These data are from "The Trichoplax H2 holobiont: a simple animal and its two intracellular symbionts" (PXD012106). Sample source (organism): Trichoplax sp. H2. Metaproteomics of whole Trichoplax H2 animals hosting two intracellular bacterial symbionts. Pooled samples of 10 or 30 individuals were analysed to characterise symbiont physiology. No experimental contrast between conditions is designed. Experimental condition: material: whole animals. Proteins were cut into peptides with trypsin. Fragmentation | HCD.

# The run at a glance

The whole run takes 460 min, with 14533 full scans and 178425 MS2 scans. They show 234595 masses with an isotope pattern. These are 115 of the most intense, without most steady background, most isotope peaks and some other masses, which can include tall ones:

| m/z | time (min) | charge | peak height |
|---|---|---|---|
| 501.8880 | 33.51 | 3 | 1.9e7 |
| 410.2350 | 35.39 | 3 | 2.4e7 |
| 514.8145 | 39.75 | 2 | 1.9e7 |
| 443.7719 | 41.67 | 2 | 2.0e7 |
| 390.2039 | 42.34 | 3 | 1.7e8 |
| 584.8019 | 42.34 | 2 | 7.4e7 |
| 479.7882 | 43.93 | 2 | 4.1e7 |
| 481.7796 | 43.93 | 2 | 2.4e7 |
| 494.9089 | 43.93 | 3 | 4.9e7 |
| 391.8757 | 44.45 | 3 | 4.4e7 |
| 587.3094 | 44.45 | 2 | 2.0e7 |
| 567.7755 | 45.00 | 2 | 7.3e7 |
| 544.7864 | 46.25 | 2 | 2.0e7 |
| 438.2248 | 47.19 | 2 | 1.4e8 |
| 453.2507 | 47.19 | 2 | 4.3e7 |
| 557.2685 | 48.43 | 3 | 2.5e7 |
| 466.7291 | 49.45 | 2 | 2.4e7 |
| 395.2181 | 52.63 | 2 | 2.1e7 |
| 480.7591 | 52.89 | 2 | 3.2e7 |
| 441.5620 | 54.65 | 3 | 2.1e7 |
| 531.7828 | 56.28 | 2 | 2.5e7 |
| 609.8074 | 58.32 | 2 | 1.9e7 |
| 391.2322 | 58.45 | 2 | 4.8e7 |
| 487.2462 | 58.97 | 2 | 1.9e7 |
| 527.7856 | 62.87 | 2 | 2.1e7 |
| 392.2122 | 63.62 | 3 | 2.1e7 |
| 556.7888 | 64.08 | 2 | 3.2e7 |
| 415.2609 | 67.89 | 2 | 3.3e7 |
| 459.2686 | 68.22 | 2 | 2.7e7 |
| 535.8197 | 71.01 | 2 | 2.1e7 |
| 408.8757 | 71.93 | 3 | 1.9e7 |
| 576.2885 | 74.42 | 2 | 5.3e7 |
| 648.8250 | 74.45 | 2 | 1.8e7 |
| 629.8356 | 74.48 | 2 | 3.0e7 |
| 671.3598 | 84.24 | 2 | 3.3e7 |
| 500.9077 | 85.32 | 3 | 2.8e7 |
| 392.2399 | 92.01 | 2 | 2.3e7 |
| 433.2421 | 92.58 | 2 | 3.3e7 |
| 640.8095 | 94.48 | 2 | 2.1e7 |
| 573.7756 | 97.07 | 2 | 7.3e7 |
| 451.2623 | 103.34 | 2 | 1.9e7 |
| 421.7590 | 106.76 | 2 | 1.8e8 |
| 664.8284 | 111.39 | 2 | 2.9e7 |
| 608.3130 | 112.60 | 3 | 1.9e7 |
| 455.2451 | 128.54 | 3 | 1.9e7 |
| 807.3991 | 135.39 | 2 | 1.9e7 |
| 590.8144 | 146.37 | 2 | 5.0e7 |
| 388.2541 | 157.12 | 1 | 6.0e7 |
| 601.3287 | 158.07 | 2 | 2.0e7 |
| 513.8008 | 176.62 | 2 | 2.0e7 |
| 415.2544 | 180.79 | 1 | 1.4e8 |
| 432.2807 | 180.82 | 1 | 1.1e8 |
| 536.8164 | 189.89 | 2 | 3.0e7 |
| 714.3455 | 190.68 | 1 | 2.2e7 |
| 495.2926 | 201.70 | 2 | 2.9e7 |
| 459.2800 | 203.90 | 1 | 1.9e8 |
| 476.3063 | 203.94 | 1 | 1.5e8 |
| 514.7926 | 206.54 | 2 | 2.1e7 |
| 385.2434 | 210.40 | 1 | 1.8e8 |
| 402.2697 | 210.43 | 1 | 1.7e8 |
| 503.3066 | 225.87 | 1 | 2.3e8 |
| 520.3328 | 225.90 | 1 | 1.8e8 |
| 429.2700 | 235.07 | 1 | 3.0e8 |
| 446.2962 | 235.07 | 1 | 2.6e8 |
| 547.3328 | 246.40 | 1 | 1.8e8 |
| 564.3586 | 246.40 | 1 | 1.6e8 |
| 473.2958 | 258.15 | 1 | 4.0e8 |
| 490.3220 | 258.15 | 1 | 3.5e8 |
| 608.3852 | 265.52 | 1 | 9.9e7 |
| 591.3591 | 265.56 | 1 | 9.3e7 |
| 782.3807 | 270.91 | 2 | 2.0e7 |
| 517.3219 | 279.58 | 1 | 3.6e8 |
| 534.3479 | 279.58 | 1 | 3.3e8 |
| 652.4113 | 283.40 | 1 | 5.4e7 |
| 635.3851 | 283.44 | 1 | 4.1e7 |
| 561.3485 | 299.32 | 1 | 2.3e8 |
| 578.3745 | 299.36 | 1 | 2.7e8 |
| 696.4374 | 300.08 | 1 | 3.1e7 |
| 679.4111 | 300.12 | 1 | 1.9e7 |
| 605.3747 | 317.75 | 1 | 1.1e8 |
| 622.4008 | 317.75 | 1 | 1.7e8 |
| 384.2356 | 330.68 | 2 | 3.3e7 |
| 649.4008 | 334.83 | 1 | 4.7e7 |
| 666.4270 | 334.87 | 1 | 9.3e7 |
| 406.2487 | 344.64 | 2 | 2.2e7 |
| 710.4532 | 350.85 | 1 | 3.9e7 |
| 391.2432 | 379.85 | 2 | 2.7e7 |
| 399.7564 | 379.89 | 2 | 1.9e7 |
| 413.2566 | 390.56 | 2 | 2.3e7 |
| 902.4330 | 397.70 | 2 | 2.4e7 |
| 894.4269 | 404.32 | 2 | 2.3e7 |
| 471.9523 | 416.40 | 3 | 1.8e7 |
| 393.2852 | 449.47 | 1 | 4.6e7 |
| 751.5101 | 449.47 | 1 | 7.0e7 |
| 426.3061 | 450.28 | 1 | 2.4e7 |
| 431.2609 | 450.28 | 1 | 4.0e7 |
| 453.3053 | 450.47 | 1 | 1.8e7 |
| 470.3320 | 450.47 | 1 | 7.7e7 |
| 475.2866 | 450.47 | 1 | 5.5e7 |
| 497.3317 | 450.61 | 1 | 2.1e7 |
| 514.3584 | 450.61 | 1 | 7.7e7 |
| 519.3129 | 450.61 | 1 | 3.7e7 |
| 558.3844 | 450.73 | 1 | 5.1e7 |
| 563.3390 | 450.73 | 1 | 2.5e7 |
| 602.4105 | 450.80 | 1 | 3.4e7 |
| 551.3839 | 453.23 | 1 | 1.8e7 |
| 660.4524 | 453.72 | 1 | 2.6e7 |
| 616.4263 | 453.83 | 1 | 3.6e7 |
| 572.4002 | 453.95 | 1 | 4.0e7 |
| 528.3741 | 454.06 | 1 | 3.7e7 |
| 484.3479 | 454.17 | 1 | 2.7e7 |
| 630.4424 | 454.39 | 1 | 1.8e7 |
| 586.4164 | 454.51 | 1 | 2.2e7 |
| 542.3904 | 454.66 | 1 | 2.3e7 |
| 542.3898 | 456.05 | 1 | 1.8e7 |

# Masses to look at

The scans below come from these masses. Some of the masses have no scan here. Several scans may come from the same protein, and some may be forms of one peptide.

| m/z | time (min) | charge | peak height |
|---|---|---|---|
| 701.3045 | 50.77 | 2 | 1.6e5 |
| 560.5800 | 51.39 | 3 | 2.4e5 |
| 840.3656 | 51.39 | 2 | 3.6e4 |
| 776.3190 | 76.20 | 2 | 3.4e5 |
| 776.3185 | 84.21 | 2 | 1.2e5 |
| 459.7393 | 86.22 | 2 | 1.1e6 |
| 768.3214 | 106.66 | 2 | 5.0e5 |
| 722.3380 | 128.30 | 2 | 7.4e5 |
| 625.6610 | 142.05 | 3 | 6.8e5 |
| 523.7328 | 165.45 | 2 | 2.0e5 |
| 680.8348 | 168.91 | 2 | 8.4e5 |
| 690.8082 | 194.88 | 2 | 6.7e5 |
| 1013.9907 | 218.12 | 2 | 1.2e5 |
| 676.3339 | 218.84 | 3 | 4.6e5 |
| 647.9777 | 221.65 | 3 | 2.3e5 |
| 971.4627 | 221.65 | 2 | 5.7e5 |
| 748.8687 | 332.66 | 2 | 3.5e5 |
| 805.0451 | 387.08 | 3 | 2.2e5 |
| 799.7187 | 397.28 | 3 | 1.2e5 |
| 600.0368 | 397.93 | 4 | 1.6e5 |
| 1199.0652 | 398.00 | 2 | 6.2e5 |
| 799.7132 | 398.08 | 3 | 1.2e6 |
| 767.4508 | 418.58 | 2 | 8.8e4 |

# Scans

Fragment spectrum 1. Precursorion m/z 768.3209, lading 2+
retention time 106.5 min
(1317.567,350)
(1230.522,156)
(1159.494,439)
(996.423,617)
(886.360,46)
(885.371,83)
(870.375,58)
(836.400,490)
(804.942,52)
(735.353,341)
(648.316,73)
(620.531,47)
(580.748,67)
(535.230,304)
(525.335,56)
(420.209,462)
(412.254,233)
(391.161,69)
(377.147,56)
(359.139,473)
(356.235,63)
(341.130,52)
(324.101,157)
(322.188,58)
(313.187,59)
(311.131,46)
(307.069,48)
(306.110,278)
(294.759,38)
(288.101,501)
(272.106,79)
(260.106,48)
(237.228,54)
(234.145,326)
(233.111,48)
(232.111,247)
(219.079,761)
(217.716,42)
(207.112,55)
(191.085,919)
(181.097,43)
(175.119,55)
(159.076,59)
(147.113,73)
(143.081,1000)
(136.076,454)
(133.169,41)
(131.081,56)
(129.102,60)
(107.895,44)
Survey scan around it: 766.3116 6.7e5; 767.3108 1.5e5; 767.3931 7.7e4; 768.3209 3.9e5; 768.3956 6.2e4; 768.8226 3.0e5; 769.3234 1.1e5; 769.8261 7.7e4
Identified fragments: 191.09 a2 | 219.08 b2 | 996.42 y9 | 288.10 b3-H2O | 836.40 y8 | 359.14 b4-H2O | 420.21 y4 | 136.08 imm. Y | 1159.49 y10 | 1317.57 y12 | 735.35 y7 | 234.15 y2 | 535.23 y5 | 306.11 b3 | 324.10 int YC(+57.02) | 1230.52 y11 | 648.32 y6 | 147.11 y1 | 129.10 y1-H2O | 159.08 int SA | 377.15 b4 | 131.08 int SA-CO
Proposed sequence: SMSAYC(+57.02)TSIDGESK
Confidence: 0.99

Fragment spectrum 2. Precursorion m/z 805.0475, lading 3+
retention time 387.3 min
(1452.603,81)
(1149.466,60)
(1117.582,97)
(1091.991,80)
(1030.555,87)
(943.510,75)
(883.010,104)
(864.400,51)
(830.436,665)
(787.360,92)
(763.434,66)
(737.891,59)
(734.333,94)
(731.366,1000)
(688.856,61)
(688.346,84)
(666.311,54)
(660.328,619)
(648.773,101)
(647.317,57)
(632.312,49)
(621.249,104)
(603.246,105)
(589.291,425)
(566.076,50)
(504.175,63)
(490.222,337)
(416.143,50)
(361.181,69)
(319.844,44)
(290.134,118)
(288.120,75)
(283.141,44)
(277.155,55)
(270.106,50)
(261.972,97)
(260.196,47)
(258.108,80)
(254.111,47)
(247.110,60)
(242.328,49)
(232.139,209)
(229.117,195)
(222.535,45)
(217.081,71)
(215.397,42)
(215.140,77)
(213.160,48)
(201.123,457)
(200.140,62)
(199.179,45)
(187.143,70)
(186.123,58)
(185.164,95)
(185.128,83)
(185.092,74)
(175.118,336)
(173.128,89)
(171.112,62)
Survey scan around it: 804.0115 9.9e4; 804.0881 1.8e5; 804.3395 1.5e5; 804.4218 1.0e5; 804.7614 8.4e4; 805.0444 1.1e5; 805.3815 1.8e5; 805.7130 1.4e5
Identified fragments: 731.37 y7 | 830.44 y8 | 660.33 y6 | 201.12 int SI | 589.29 y5 | 490.22 y4 | 175.12 y1 | 232.14 y2 | 229.12 int VE | 603.25 b6-H2O | 621.25 b6 | 1117.58 y11 | 185.16 int VL-CO | 734.33 b7 | 787.36 b8-H2O | 173.13 int SI-CO | 1030.56 y10 | 185.13 int LA | 1452.60 b14-H2O | 288.12 int GTE | 943.51 y9 | 361.18 y3 | 504.18 b5-H2O | 171.11 int VA | 1149.47 b11 | 247.11 int M(+15.99)V | 270.11 int GTE-H2O | 213.16 int VL
Proposed sequence: SGTEM(+15.99)VLADDNFSSIVAAVEEGR
Confidence: 0.99

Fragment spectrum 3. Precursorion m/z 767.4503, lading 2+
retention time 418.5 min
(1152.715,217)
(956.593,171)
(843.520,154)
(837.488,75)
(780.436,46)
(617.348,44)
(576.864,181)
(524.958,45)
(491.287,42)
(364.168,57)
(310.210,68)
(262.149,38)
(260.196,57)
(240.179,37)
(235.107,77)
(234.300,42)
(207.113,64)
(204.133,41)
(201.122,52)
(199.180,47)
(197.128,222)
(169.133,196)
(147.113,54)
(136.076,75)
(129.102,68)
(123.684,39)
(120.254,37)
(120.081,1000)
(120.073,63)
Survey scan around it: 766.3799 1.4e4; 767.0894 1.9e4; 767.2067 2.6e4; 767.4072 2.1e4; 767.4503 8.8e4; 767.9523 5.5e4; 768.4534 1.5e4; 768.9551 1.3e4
Identified fragments: 120.08 imm. F | 197.13 int PV | 1152.72 y10 | 169.13 int PV-CO | 576.86 y10^2+ | 956.59 y8 | 843.52 y7 | 235.11 b2 | 129.10 y1-H2O | 310.21 int PVI | 207.11 a2 | 364.17 b3-H2O | 260.20 y2 | 147.11 y1 | 617.35 y5
Proposed sequence: FSFPVIILDEILK
Confidence: 0.99

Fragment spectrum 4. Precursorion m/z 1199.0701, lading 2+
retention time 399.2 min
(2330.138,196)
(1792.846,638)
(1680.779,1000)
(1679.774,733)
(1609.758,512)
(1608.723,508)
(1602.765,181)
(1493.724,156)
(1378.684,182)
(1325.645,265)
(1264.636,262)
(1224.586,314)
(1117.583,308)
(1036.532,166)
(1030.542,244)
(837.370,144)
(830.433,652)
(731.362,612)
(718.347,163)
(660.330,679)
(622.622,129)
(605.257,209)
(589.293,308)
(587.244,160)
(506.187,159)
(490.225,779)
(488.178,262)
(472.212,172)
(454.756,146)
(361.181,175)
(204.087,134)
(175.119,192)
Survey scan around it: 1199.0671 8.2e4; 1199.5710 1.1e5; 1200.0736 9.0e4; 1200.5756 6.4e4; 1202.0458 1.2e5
Relative to scan 2, this peptide measures about 16.00 Da lighter. Shared peaks include that scan's y3, y4, y5, y6, y7, y8, y10 and y11. Shifted by that mass: scan 2's b6 to 605.26, b7 to 718.35.
Identified fragments: 1680.78 y16 iso1 | 490.23 y4 | 1679.77 y16 | 660.33 y6 | 830.43 y8 | 1792.85 y17 | 731.36 y7 | 1608.72 y15 | 589.29 y5 | 1117.58 y11 | 488.18 b5-H2O | 1264.64 y12 | 1030.54 y10 | 605.26 b6 | 175.12 y1 | 1378.68 y13 | 361.18 y3 | 472.21 y4-H2O | 718.35 b7 | 587.24 b6-H2O | 506.19 b5 | 1493.72 y14
Proposed sequence: SGTEMVLADDNFSSIVAAVEEGR
Confidence: 0.99

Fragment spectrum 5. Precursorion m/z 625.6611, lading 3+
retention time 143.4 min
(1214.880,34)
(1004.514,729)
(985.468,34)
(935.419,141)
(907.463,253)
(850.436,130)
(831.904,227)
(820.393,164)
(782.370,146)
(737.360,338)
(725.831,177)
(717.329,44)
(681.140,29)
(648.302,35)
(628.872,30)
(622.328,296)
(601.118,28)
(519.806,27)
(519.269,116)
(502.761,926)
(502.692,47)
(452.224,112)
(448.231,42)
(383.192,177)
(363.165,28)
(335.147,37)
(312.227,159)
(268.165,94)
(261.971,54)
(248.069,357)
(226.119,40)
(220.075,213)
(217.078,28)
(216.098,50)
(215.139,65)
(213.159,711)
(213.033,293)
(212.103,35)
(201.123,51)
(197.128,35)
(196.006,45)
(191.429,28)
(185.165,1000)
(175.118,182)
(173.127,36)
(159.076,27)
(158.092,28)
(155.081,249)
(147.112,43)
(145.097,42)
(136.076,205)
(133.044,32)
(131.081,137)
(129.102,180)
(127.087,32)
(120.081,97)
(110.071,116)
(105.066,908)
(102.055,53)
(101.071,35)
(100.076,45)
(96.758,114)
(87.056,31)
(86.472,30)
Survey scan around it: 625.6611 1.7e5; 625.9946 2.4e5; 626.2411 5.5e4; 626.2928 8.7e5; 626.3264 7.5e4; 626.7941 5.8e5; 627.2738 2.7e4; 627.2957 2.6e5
Identified fragments: 185.17 a2 | 213.16 b2 | 831.90 y15^2+ | 175.12 y1 | 725.83 y13^2+ | 820.39 y7 | 312.23 b3 | 782.37 y14^2+ | 935.42 y8 | 519.27 y4 | 102.06 imm. E | 448.23 y3 | 335.15 y2 | 133.04 imm. C(cam) | 87.06 imm. N | 158.09 y1-NH3
Proposed sequence: VIVITGDNKDTAEAIC(+57.02)R
Confidence: 0.99
Probable co-eluting peptide: SC(+57.02)PGLDGLYNR, charge 2, m/z 626.29; its peaks: 248.07 b2 | 452.22 y3 | 622.33 y5 | 850.44 y7 | 907.46 y8 | 1004.51 y9

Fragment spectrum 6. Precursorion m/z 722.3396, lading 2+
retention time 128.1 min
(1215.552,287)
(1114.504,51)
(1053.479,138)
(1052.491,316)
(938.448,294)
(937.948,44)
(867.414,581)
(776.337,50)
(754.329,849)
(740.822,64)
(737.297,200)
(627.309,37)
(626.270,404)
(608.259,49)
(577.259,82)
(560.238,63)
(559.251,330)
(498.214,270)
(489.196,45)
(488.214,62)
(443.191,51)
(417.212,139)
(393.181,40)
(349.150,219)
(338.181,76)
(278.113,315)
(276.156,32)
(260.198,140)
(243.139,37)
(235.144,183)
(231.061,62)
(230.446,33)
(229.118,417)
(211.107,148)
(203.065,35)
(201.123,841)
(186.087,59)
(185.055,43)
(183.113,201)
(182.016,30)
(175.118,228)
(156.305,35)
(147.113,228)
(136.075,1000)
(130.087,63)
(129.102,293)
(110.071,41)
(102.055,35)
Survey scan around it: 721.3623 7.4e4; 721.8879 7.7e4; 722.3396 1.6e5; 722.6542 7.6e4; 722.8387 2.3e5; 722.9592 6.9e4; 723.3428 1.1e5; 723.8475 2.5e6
Identified fragments: 136.08 imm. Y | 754.33 y5 | 201.12 a2 | 867.41 y6 | 229.12 b2 | 626.27 y4 | 559.25 b5-H2O | 1052.49 y8 | 278.11 int YN | 938.45 y7 | 1215.55 y9 | 498.21 y3 | 175.12 y1 | 349.15 int YNA | 737.30 y5-NH3 | 211.11 b2-H2O | 577.26 b5 | 338.18 y2 | 560.24 b5-NH3 | 488.21 b4-H2O | 186.09 int NA | 608.26 y4-H2O | 489.20 b4-NH3 | 102.06 a1
Proposed sequence: EVYNAIQQC(+57.02)YR
Confidence: 0.99

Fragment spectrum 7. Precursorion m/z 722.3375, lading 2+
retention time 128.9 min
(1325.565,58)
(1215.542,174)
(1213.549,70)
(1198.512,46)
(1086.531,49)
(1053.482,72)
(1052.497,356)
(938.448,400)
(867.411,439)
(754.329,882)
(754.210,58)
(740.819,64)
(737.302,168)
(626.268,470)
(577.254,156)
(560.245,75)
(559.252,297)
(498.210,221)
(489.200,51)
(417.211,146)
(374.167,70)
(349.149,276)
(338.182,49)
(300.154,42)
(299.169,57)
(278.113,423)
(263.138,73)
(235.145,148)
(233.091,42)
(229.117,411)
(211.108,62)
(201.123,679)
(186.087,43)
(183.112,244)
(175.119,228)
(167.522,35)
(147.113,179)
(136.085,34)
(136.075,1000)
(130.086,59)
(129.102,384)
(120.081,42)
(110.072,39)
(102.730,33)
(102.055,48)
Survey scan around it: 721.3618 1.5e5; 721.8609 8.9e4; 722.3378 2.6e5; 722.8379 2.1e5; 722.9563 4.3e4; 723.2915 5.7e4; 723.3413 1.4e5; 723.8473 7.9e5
Same precursor as scan 6. The peaks in common include that scan's y2, y3, y4, y5, y6, y7, y8 and y9.
Identified fragments: 136.08 imm. Y | 754.33 y5 | 201.12 a2 | 626.27 y4 | 867.41 y6 | 278.11 int YN | 229.12 b2 | 938.45 y7 | 1052.50 y8 | 559.25 b5-H2O | 349.15 int YNA | 175.12 y1 | 498.21 y3 | 1215.54 y9 | 737.30 y5-NH3 | 577.25 b5 | 235.15 int VY-CO | 263.14 int VY | 374.17 b3-H2O | 211.11 b2-H2O | 299.17 int NAI | 489.20 b4-NH3 | 338.18 y2 | 102.06 a1 | 1198.51 y9-NH3 | 186.09 int NA
Proposed sequence: EVYNAIQQC(+57.02)YR
Confidence: 0.99

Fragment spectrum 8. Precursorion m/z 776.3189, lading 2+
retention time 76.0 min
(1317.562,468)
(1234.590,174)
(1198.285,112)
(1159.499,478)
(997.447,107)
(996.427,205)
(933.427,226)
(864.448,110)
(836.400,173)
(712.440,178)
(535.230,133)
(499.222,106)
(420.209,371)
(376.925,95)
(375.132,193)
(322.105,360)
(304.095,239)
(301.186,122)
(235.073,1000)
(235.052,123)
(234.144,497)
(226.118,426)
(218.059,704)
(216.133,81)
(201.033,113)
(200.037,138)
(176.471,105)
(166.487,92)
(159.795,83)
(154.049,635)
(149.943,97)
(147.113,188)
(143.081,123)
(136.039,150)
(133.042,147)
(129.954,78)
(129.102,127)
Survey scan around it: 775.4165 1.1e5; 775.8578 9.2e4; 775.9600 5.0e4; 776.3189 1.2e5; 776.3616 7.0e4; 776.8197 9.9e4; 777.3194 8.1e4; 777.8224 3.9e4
Relative to scan 1, this peptide measures about 16.00 Da heavier. Recurring here: that scan's y1, y2, y4, y5, y8, y9, y10 and y12. Moved by the same mass: that scan's b2 to 235.07, b3 to 322.11.
Identified fragments: 235.07 b2 | 234.14 y2 | 1159.50 y10 | 1317.56 y12 | 420.21 y4 | 322.11 b3 | 304.10 b3-H2O | 996.43 y9 | 375.13 b4-H2O | 147.11 y1 | 836.40 y8 | 133.04 imm. C(cam) | 535.23 y5 | 129.10 y1-H2O | 216.13 y2-H2O
Proposed sequence: SM(+15.99)SAYC(+57.02)TSIDGESK
Confidence: 0.99

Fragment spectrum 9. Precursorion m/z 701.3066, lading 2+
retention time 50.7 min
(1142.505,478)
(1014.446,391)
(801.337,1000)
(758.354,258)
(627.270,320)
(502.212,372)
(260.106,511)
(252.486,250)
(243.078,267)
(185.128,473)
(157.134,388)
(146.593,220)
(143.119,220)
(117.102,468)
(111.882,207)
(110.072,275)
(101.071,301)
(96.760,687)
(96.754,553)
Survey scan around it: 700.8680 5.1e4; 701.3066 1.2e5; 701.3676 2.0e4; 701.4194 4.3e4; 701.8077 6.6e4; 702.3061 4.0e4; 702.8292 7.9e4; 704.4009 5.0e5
Identified fragments: 801.34 y7 | 260.11 b2 | 1142.51 y10 | 1014.45 y9 | 502.21 b4 | 627.27 y5 | 101.07 imm. Q
Proposed sequence: VC(+57.02)QNVSSSDYSR
Confidence: 0.90

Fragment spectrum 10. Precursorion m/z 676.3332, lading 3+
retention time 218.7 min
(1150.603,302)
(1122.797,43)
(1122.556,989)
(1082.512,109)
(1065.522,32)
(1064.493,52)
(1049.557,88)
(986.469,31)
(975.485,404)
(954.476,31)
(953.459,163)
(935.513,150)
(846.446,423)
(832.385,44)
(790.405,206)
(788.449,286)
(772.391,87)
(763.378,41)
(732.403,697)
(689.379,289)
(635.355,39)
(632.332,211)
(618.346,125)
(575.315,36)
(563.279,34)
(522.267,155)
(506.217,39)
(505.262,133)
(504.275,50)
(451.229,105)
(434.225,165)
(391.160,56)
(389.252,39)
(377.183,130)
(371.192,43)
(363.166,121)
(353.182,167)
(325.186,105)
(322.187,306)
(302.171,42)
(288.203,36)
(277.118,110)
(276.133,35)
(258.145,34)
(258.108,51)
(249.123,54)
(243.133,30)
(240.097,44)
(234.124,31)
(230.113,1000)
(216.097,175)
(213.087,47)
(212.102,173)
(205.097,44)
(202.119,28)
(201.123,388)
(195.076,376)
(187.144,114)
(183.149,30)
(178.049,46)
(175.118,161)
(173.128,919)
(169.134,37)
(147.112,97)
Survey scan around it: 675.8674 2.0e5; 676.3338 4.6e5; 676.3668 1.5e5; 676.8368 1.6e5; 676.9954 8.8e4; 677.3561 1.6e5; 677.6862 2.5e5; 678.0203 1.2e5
Identified fragments: 230.11 a2 | 632.33 y6 | 790.41 y8 | 216.10 int GTG | 353.18 b3-H2O | 953.46 y9 | 175.12 y1 | 1082.51 y10 | 772.39 y8-H2O | 1064.49 y10-H2O | 258.11 b2 | 504.28 y4 | 832.39 b7 | 240.10 b2-H2O | 371.19 b3 | 763.38 y14^2+ | 389.25 y3 | 288.20 y2 | 575.32 y5
Proposed sequence: EQIMTQTIEYGTGADTLR
Confidence: 0.99
Probable co-eluting peptide: TVTNFVALATGEK, charge 2, m/z 675.87; its peaks: 147.11 y1 | 201.12 b2 | 302.17 b3 | 434.23 y4 | 505.26 y5 | 563.28 b5 | 618.35 y6 | 689.38 y7 | 788.45 y8 | 935.51 y9 | 1049.56 y10 | 1150.60 y11

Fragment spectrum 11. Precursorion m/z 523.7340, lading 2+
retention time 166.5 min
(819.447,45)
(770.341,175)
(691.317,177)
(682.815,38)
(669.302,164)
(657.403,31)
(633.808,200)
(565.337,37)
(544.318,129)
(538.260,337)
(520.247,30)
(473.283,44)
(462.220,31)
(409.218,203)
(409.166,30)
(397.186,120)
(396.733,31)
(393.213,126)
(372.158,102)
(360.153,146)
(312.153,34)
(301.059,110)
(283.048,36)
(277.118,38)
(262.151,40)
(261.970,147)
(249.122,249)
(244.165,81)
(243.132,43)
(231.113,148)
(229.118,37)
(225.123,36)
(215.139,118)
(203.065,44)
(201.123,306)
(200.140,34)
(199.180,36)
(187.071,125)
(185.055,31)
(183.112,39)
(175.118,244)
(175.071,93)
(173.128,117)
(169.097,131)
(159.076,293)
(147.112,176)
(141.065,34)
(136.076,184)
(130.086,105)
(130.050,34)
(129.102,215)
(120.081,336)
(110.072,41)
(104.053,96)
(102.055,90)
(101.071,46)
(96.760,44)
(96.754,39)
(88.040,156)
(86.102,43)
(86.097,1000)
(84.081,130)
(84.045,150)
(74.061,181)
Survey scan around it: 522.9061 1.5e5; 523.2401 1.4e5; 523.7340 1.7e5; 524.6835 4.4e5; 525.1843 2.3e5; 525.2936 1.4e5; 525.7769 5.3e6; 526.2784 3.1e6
Identified fragments: 538.26 y4 | 120.08 imm. F | 249.12 a2 | 175.12 y1 | 409.22 y3 | 74.06 imm. T | 770.34 y6 | 669.30 y5 | 84.05 imm. E-H2O | 360.15 b3-H2O | 104.05 imm. M | 102.06 a1 | 262.15 y2 | 277.12 b2 | 520.25 y4-H2O
Proposed sequence: EFTMEFSR
Confidence: 0.99

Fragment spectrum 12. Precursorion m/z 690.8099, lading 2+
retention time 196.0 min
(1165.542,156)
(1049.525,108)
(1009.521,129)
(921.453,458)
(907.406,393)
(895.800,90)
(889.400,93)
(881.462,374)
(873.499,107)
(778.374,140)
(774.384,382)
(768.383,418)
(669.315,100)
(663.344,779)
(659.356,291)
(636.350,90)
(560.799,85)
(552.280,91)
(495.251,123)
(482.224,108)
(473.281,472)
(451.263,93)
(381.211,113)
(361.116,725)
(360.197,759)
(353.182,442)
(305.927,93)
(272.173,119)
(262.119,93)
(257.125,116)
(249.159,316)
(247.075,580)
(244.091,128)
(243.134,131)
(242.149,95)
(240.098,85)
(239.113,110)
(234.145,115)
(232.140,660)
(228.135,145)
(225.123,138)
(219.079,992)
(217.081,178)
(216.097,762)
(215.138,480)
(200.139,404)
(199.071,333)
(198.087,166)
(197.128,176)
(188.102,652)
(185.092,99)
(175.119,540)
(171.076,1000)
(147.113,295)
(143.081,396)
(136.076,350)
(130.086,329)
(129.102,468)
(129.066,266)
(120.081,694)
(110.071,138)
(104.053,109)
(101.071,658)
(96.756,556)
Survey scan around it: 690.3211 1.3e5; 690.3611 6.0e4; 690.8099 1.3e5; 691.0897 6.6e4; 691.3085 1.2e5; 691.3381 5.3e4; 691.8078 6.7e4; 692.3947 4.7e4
Identified fragments: 219.08 a2 | 663.34 y6 | 361.12 b3 | 120.08 imm. F | 247.08 b2 | 129.10 y1-H2O | 907.41 y8 | 130.09 y1-NH3 | 147.11 y1 | 778.37 y7 | 495.25 y4 | 234.15 y2 | 381.21 y3 | 104.05 imm. M | 889.40 y8-H2O
Proposed sequence: DMNLEDPANFSK
Confidence: 0.99
Probable co-eluting peptide: NTDQFDWIQGR, charge 2, m/z 690.32; its peaks: 175.12 y1 | 216.10 b2 | 232.14 y2 | 360.20 y3 | 473.28 y4 | 659.36 y5 | 774.38 y6 | 921.45 y7

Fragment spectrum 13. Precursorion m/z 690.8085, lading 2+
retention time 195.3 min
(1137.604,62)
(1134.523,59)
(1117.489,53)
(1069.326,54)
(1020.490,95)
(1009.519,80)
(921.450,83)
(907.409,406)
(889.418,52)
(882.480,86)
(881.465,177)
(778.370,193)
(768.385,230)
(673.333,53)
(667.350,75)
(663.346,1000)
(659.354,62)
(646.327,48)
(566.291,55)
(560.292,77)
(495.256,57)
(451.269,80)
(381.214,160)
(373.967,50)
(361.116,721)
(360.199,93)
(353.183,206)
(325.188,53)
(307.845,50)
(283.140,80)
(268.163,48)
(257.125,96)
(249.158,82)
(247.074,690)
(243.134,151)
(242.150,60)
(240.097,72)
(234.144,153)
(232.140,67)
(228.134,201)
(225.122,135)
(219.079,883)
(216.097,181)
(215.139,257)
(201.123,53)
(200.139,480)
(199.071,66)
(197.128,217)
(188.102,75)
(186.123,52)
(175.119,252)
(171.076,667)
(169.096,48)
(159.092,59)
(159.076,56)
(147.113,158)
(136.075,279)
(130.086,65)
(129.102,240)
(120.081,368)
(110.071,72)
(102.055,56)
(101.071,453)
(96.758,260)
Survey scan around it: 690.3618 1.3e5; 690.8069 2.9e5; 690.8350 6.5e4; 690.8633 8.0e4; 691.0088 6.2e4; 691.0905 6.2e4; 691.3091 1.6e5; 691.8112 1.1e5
Same precursor as scan 12. Recurring here: scan 12's b3, y1, y2, y3, y4, y6, y7 and y8.
Identified fragments: 663.35 y6 | 219.08 a2 | 361.12 b3 | 247.07 b2 | 200.14 int NL-CO | 907.41 y8 | 120.08 imm. F | 215.14 int LE-CO | 129.10 y1-H2O | 228.13 int NL | 778.37 y7 | 381.21 y3 | 147.11 y1 | 234.14 y2 | 243.13 int LE | 225.12 int LE-H2O | 1020.49 y9 | 283.14 int PAN | 130.09 y1-NH3 | 1134.52 y10 | 495.26 y4 | 102.06 imm. E | 566.29 y5 | 889.42 y8-H2O | 646.33 y6-NH3 | 169.10 int PA
Proposed sequence: DMNLEDPANFSK
Confidence: 0.99

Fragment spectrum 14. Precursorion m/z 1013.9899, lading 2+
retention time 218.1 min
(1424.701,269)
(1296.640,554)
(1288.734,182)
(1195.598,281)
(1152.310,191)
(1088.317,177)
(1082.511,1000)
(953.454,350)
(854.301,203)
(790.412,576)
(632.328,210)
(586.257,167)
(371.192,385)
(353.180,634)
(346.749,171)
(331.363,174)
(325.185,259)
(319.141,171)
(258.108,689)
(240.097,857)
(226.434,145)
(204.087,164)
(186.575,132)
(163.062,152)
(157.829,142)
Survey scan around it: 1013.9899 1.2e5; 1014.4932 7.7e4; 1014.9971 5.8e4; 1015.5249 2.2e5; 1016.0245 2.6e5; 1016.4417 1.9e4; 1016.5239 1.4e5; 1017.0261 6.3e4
Same neutral mass as scan 10, in a different charge state. Shared peaks include scan 10's b2, b3, y6, y8, y9 and y10.
Identified fragments: 1082.51 y10 | 240.10 b2-H2O | 258.11 b2 | 353.18 b3-H2O | 790.41 y8 | 1296.64 y12 | 371.19 b3 | 953.45 y9 | 1195.60 y11 | 1424.70 y13 | 632.33 y6 | 586.26 b5-NH3
Proposed sequence: EQIMTQTIEYGTGADTLR
Confidence: 0.99

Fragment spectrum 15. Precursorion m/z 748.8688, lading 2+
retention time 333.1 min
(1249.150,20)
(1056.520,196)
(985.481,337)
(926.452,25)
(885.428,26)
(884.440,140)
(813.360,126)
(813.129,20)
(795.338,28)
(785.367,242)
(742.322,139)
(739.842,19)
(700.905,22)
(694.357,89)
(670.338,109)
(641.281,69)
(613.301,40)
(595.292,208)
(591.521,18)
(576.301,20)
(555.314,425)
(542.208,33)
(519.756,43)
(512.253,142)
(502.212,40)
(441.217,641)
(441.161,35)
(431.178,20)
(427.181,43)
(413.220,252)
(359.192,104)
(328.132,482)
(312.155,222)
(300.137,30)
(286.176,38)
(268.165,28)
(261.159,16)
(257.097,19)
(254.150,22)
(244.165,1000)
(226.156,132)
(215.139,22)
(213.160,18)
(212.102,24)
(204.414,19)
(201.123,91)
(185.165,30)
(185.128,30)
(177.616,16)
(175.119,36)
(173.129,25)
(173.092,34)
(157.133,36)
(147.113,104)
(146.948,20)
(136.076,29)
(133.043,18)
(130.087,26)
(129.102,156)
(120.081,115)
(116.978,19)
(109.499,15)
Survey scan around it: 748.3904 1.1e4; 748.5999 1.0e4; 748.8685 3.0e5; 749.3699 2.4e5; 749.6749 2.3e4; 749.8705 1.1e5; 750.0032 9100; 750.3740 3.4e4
Identified fragments: 244.17 y2 | 441.22 b4 | 328.13 b3 | 555.31 y5 | 985.48 y9 | 413.22 a4 | 785.37 y7 | 312.16 int DPV | 595.29 b6-H2O | 1056.52 y10 | 129.10 y1-H2O | 512.25 b5 | 884.44 y8 | 226.16 y2-H2O | 670.34 y6 | 147.11 y1 | 359.19 y3 | 201.12 int TV | 694.36 b7-H2O | 427.18 int VDDP | 519.76 y10-H2O^2+ | 613.30 b6 | 286.18 int LAT | 157.13 int LA-CO | 173.09 int AT | 185.13 int LA | 300.14 a3 | 268.17 int LAT-H2O | 130.09 y1-NH3 | 173.13 int TV-CO | 431.18 int TVDD | 576.30 y11-H2O^2+ | 257.10 b2
Proposed sequence: C(+39.99)LALATVDDPVDPK
Confidence: 0.75

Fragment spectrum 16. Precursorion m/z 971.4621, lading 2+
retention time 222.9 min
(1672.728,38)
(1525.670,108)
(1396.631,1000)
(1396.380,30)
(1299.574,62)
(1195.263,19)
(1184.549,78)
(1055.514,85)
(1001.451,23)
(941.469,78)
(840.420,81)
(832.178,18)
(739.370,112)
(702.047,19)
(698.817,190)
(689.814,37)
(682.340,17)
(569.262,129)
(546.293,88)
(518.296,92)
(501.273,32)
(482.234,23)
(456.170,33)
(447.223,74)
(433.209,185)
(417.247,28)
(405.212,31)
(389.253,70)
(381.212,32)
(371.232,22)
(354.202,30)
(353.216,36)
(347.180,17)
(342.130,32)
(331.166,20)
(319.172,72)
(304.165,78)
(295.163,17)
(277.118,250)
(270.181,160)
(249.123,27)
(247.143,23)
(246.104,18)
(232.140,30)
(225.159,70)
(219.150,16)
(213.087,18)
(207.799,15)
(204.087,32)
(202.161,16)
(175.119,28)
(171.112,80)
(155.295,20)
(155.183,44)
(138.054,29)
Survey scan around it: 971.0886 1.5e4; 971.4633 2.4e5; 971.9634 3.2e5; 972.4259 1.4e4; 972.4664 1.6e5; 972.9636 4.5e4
Identified fragments: 1396.63 y13 | 277.12 int FE | 698.82 y13^2+ | 433.21 int GVFE | 270.18 b3 | 739.37 y7 | 1525.67 y14 | 518.30 a5 | 546.29 b5 | 1055.51 y10 | 840.42 y8 | 171.11 b2 | 941.47 y9 | 1184.55 y11 | 304.17 int GVF | 389.25 a4 | 1299.57 y12 | 1672.73 y15 | 689.81 y13-H2O^2+ | 456.17 int PDEN | 342.13 int EPD | 417.25 b4 | 249.12 int FE-CO | 247.14 int VF | 1001.45 b9 | 213.09 int PD | 682.34 y6 | 219.15 int VF-CO
Proposed sequence: IGVFEPDENTTGRLSYSG
Confidence: 0.99

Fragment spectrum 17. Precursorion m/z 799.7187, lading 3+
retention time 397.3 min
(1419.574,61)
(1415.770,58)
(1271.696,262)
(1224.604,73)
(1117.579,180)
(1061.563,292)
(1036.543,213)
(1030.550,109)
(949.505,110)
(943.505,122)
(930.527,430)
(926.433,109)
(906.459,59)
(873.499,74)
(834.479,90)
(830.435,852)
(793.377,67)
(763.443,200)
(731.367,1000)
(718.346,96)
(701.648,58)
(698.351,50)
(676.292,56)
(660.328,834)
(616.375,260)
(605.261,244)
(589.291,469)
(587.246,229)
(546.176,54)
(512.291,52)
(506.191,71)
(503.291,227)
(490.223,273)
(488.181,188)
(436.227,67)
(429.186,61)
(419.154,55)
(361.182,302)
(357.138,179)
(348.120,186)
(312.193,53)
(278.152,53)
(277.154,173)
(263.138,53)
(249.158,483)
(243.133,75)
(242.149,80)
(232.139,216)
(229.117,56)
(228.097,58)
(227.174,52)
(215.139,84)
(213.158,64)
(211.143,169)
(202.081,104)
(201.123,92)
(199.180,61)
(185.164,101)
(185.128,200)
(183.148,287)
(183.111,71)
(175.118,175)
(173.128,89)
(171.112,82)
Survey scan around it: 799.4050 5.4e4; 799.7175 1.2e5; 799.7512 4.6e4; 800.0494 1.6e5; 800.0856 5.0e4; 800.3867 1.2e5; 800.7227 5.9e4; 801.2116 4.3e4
Same neutral mass as scan 4, in a different charge state, but 2 min earlier. The peaks in common include that scan's y3, y4, y5, y6, y7, y8, y10 and y11.
Identified fragments: 731.37 y7 | 830.44 y8 | 660.33 y6 | 589.29 y5 | 361.18 y3 | 490.22 y4 | 605.26 b6 | 587.25 b6-H2O | 232.14 y2 | 185.13 int LA | 488.18 b5-H2O | 1117.58 y11 | 357.14 b4-H2O | 175.12 y1 | 943.51 y9 | 1030.55 y10 | 185.16 int VL-CO | 718.35 b7 | 201.12 int SI | 173.13 int SI-CO | 171.11 int VA | 242.15 int VAA | 183.11 int SI-H2O | 506.19 b5 | 213.16 int VL | 228.10 b3-H2O | 229.12 int VE
Proposed sequence: SGTEMVLADDNFSSIVAAVEEGR
Confidence: 0.90

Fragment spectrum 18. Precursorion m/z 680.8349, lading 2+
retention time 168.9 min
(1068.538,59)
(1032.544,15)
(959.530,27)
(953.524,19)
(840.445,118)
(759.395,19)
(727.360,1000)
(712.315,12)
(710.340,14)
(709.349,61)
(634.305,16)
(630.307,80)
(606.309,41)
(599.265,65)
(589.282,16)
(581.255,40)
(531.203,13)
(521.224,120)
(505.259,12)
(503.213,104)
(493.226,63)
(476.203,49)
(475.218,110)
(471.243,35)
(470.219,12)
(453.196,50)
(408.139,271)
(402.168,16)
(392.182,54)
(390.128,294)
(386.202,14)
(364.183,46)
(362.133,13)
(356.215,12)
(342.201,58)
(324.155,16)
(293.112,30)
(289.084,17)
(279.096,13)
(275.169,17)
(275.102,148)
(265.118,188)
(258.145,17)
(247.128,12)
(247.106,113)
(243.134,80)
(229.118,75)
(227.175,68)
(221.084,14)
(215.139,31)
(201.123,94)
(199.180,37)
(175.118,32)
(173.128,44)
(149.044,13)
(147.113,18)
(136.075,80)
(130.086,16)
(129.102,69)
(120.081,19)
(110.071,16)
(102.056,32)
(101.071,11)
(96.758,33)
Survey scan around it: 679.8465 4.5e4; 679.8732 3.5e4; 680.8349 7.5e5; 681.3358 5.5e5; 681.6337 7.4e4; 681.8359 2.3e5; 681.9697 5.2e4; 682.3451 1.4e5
Identified fragments: 727.36 y6 | 390.13 b3-H2O | 408.14 b3 | 265.12 a2 | 275.10 b2-H2O | 521.22 b4 | 840.45 y7 | 503.21 b4-H2O | 201.12 int DL-CO | 136.08 imm. Y | 630.31 y5 | 229.12 int DL | 129.10 y1-H2O | 227.18 int LL | 493.23 a4 | 709.35 y6-H2O | 342.20 int DLL | 392.18 int YDL | 453.20 int PPEE | 364.18 y6^2+ | 606.31 a5 | 581.26 int PPEEQ | 199.18 int LL-CO | 102.06 a1 | 293.11 b2 | 953.52 y8 | 147.11 y1 | 258.15 y2-NH3 | 275.17 y2 | 324.16 int PPE | 130.09 y1-NH3 | 634.31 b5 | 386.20 y3-H2O | 710.34 y6-NH3 | 279.10 int YD | 101.07 imm. Q
Proposed sequence: EYDLLPPEEQK
Confidence: 0.99

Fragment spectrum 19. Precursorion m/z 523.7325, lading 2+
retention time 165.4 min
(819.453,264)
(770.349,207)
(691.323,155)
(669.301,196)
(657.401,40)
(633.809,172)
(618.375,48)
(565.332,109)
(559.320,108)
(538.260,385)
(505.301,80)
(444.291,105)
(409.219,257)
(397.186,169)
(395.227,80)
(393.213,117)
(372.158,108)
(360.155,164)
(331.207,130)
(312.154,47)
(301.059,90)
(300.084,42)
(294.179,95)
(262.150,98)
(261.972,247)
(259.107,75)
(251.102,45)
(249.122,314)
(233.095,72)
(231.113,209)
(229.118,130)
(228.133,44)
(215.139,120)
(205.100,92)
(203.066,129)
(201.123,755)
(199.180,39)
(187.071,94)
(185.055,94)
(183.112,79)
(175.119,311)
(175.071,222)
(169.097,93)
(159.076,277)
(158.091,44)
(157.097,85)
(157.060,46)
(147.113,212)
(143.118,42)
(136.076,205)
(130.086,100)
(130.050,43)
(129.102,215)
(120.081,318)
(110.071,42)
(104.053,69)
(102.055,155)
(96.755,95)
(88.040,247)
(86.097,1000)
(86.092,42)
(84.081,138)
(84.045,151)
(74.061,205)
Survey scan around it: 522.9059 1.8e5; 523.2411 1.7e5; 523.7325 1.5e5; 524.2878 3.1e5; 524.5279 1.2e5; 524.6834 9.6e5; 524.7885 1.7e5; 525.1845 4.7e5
The same precursor as scan 11. The peaks in common include scan 11's y1, y2, y3, y4, y5 and y6.
Identified fragments: 538.26 y4 | 120.08 imm. F | 249.12 a2 | 175.12 y1 | 409.22 y3 | 770.35 y6 | 74.06 imm. T | 669.30 y5 | 360.16 b3-H2O | 102.06 a1 | 84.05 imm. E-H2O | 262.15 y2 | 259.11 b2-H2O | 104.05 imm. M | 158.09 y1-NH3
Proposed sequence: EFTMEFSR
Confidence: 0.99

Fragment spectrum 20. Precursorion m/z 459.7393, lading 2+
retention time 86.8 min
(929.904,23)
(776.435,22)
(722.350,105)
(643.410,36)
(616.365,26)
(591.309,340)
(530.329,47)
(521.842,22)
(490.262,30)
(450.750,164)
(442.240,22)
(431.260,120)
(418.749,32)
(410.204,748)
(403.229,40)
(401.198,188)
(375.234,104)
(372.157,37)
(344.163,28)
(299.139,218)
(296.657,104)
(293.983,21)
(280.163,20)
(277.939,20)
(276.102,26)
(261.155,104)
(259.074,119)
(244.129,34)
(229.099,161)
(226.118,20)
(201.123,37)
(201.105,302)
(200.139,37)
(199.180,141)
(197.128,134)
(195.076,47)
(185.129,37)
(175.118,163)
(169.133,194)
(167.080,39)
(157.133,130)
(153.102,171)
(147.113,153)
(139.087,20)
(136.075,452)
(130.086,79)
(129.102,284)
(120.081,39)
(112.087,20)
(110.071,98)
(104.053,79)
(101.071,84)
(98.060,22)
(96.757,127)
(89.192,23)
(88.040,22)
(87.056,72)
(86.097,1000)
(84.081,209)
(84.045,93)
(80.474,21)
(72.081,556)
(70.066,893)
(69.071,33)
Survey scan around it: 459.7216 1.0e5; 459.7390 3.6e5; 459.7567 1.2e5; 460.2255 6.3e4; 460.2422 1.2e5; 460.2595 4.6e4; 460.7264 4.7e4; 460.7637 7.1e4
Identified fragments: 86.10 imm. L/I | 70.07 imm. P | 410.20 y7^2+ | 72.08 imm. V | 591.31 y5 | 201.11 int PM-CO | 169.13 a2 | 401.20 y7-H2O^2+ | 175.12 y1 | 229.10 int PM | 197.13 b2 | 722.35 y6 | 375.23 y3 | 104.05 imm. M | 201.12 int SI | 490.26 y4 | 88.04 imm. D | 112.09 imm. R-NH3
Proposed sequence: VPMTDSIR
Confidence: 0.99

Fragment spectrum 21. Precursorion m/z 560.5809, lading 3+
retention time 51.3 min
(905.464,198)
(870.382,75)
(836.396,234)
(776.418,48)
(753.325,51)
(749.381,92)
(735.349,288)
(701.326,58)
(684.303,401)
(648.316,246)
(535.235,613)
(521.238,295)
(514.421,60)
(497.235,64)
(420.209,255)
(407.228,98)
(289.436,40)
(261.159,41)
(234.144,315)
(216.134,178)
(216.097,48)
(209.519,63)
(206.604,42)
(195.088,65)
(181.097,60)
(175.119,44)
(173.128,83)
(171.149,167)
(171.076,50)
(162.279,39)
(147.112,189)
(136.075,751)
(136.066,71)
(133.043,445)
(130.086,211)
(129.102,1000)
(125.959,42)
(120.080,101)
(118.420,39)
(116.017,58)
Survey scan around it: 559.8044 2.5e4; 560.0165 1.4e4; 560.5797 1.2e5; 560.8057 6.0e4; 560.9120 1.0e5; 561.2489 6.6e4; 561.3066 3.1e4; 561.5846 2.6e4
Against scan 8, the neutral mass is about 128.10 Da heavier. The peaks in common include scan 8's y1, y2, y4, y5 and y8.
Identified fragments: 129.10 y1-H2O | 136.08 imm. Y | 535.24 y5 | 133.04 imm. C(cam) | 684.30 b6 | 234.14 y2 | 521.24 b5 | 735.35 y7 | 420.21 y4 | 648.32 y6 | 836.40 y8 | 130.09 y1-NH3 | 147.11 y1 | 216.13 b2
Proposed sequence: KSM(+15.99)SAYC(+57.02)TSIDGESK
Confidence: 0.99

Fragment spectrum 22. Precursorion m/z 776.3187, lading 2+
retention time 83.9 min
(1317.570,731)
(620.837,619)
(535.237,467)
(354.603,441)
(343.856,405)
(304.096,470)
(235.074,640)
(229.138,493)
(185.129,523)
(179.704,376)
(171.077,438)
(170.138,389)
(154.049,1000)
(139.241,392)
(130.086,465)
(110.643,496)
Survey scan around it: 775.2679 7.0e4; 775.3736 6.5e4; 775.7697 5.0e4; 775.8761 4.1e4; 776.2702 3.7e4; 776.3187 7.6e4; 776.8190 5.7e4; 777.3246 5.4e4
The same precursor as scan 8, but 8 min later. The peaks in common include that scan's b2, y5 and y12.
Identified fragments: 1317.57 y12 | 235.07 b2 | 304.10 b3-H2O | 535.24 y5 | 130.09 y1-NH3 | 171.08 b2-CH4SO
Proposed sequence: SM(+15.99)SAYC(+57.02)TSIDGESK
Confidence: 0.60

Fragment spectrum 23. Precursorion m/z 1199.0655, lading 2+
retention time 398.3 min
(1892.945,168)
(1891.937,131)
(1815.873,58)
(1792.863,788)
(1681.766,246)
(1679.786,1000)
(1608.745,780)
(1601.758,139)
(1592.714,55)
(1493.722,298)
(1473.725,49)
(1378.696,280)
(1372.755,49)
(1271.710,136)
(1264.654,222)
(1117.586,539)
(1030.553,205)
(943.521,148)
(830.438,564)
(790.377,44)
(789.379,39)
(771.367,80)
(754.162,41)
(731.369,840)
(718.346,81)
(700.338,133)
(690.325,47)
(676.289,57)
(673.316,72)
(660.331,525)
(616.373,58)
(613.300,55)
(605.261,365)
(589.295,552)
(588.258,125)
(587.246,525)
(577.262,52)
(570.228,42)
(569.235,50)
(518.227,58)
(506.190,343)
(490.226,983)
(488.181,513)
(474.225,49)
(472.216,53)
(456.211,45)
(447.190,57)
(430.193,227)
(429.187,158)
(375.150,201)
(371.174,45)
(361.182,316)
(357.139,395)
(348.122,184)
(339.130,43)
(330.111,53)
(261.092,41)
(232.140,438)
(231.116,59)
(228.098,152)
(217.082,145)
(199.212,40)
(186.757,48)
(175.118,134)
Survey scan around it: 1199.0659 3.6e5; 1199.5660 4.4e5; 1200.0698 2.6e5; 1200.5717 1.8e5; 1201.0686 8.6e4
Same precursor as scan 4. Shared peaks include that scan's y10, y11, y12, y13, y14, y15, y16 and y17.
Identified fragments: 1679.79 y16 | 490.23 y4 | 731.37 y7 | 1792.86 y17 | 1608.75 y15 | 830.44 y8 | 589.30 y5 | 1117.59 y11 | 660.33 y6 | 587.25 b6-H2O | 488.18 b5-H2O | 232.14 y2 | 357.14 b4-H2O | 605.26 b6 | 506.19 b5 | 361.18 y3 | 1493.72 y14 | 1378.70 y13 | 1264.65 y12 | 1030.55 y10 | 375.15 b4 | 1892.95 y18 iso1 | 228.10 b3-H2O | 943.52 y9 | 175.12 y1 | 700.34 b7-H2O | 1891.94 y18 | 718.35 b7 | 771.37 b8-H2O | 231.12 int MV | 472.22 y4-H2O | 577.26 a6 | 261.09 int EM | 789.38 b8
Proposed sequence: SGTEMVLADDNFSSIVAAVEEGR
Confidence: 0.99

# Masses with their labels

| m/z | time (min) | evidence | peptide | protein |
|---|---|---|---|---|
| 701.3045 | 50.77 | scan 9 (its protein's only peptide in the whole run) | VC(+57.02)QNVSSSDYSR | Importin subunit alpha (B3RWA3) (rests on one peptide) |
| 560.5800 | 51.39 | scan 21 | KSM(+15.99)SAYC(+57.02)TSIDGESK | Calcium-transporting ATPase (B3S4L8) |
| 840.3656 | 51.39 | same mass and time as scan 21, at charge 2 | KSM(+15.99)SAYC(+57.02)TSIDGESK | Calcium-transporting ATPase (B3S4L8) |
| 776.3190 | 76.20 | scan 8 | SM(+15.99)SAYC(+57.02)TSIDGESK | Calcium-transporting ATPase (B3S4L8) |
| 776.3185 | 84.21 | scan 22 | SM(+15.99)SAYC(+57.02)TSIDGESK (uncertain) | Calcium-transporting ATPase (B3S4L8), if the peptide is right |
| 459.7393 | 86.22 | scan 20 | VPMTDSIR | Calcium-transporting ATPase (B3S4L8) |
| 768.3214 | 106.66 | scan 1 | SMSAYC(+57.02)TSIDGESK | Calcium-transporting ATPase (B3S4L8) |
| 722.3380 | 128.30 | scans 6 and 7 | EVYNAIQQC(+57.02)YR | Calcium-transporting ATPase (B3S4L8) |
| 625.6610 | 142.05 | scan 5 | VIVITGDNKDTAEAIC(+57.02)R | Calcium-transporting ATPase (B3S4L8) |
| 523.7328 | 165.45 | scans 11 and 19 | EFTMEFSR | Calcium-transporting ATPase (B3S4L8) |
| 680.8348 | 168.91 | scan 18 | EYDLLPPEEQK | Calcium-transporting ATPase (B3S4L8) |
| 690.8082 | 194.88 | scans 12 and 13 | DMNLEDPANFSK | Calcium-transporting ATPase (B3S4L8) |
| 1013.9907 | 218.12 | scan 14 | EQIMTQTIEYGTGADTLR | Calcium-transporting ATPase (B3S4L8) |
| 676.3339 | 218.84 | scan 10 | EQIMTQTIEYGTGADTLR | Calcium-transporting ATPase (B3S4L8) |
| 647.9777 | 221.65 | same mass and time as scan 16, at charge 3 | IGVFEPDENTTGRLSYSG | Calcium-transporting ATPase (B3S4L8) |
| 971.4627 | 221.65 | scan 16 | IGVFEPDENTTGRLSYSG | Calcium-transporting ATPase (B3S4L8) |
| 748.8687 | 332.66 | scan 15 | C(+39.99)LALATVDDPVDPK (uncertain) | Calcium-transporting ATPase (B3S4L8), if the peptide is right |
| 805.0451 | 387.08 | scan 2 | SGTEM(+15.99)VLADDNFSSIVAAVEEGR | Calcium-transporting ATPase (B3S4L8) |
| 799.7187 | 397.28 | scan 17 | SGTEMVLADDNFSSIVAAVEEGR | Calcium-transporting ATPase (B3S4L8) |
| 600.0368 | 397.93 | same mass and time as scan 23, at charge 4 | SGTEMVLADDNFSSIVAAVEEGR | Calcium-transporting ATPase (B3S4L8) |
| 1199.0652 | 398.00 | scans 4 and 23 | SGTEMVLADDNFSSIVAAVEEGR | Calcium-transporting ATPase (B3S4L8) |
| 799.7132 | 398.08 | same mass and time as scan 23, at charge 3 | SGTEMVLADDNFSSIVAAVEEGR | Calcium-transporting ATPase (B3S4L8) |
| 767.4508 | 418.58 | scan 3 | FSFPVIILDEILK | Calcium-transporting ATPase (B3S4L8) |

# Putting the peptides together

- Scans 1, 2, 3, 4, 5, 6, 7, 8, 10, 11, 12, 13, 14, 16, 17, 18, 19, 20, 21 and 23: 12 peptides of Calcium-transporting ATPase (TRIADDRAFT_28963, B3S4L8, Trichoplax adhaerens). These scans cover residues 483-490, 493-507, 540-565, 580-591, 611-621, 626-642, 644-661, 663-673, 728-750 and 972-984 of its 994 residues. Scans 15 and 22 may belong here too.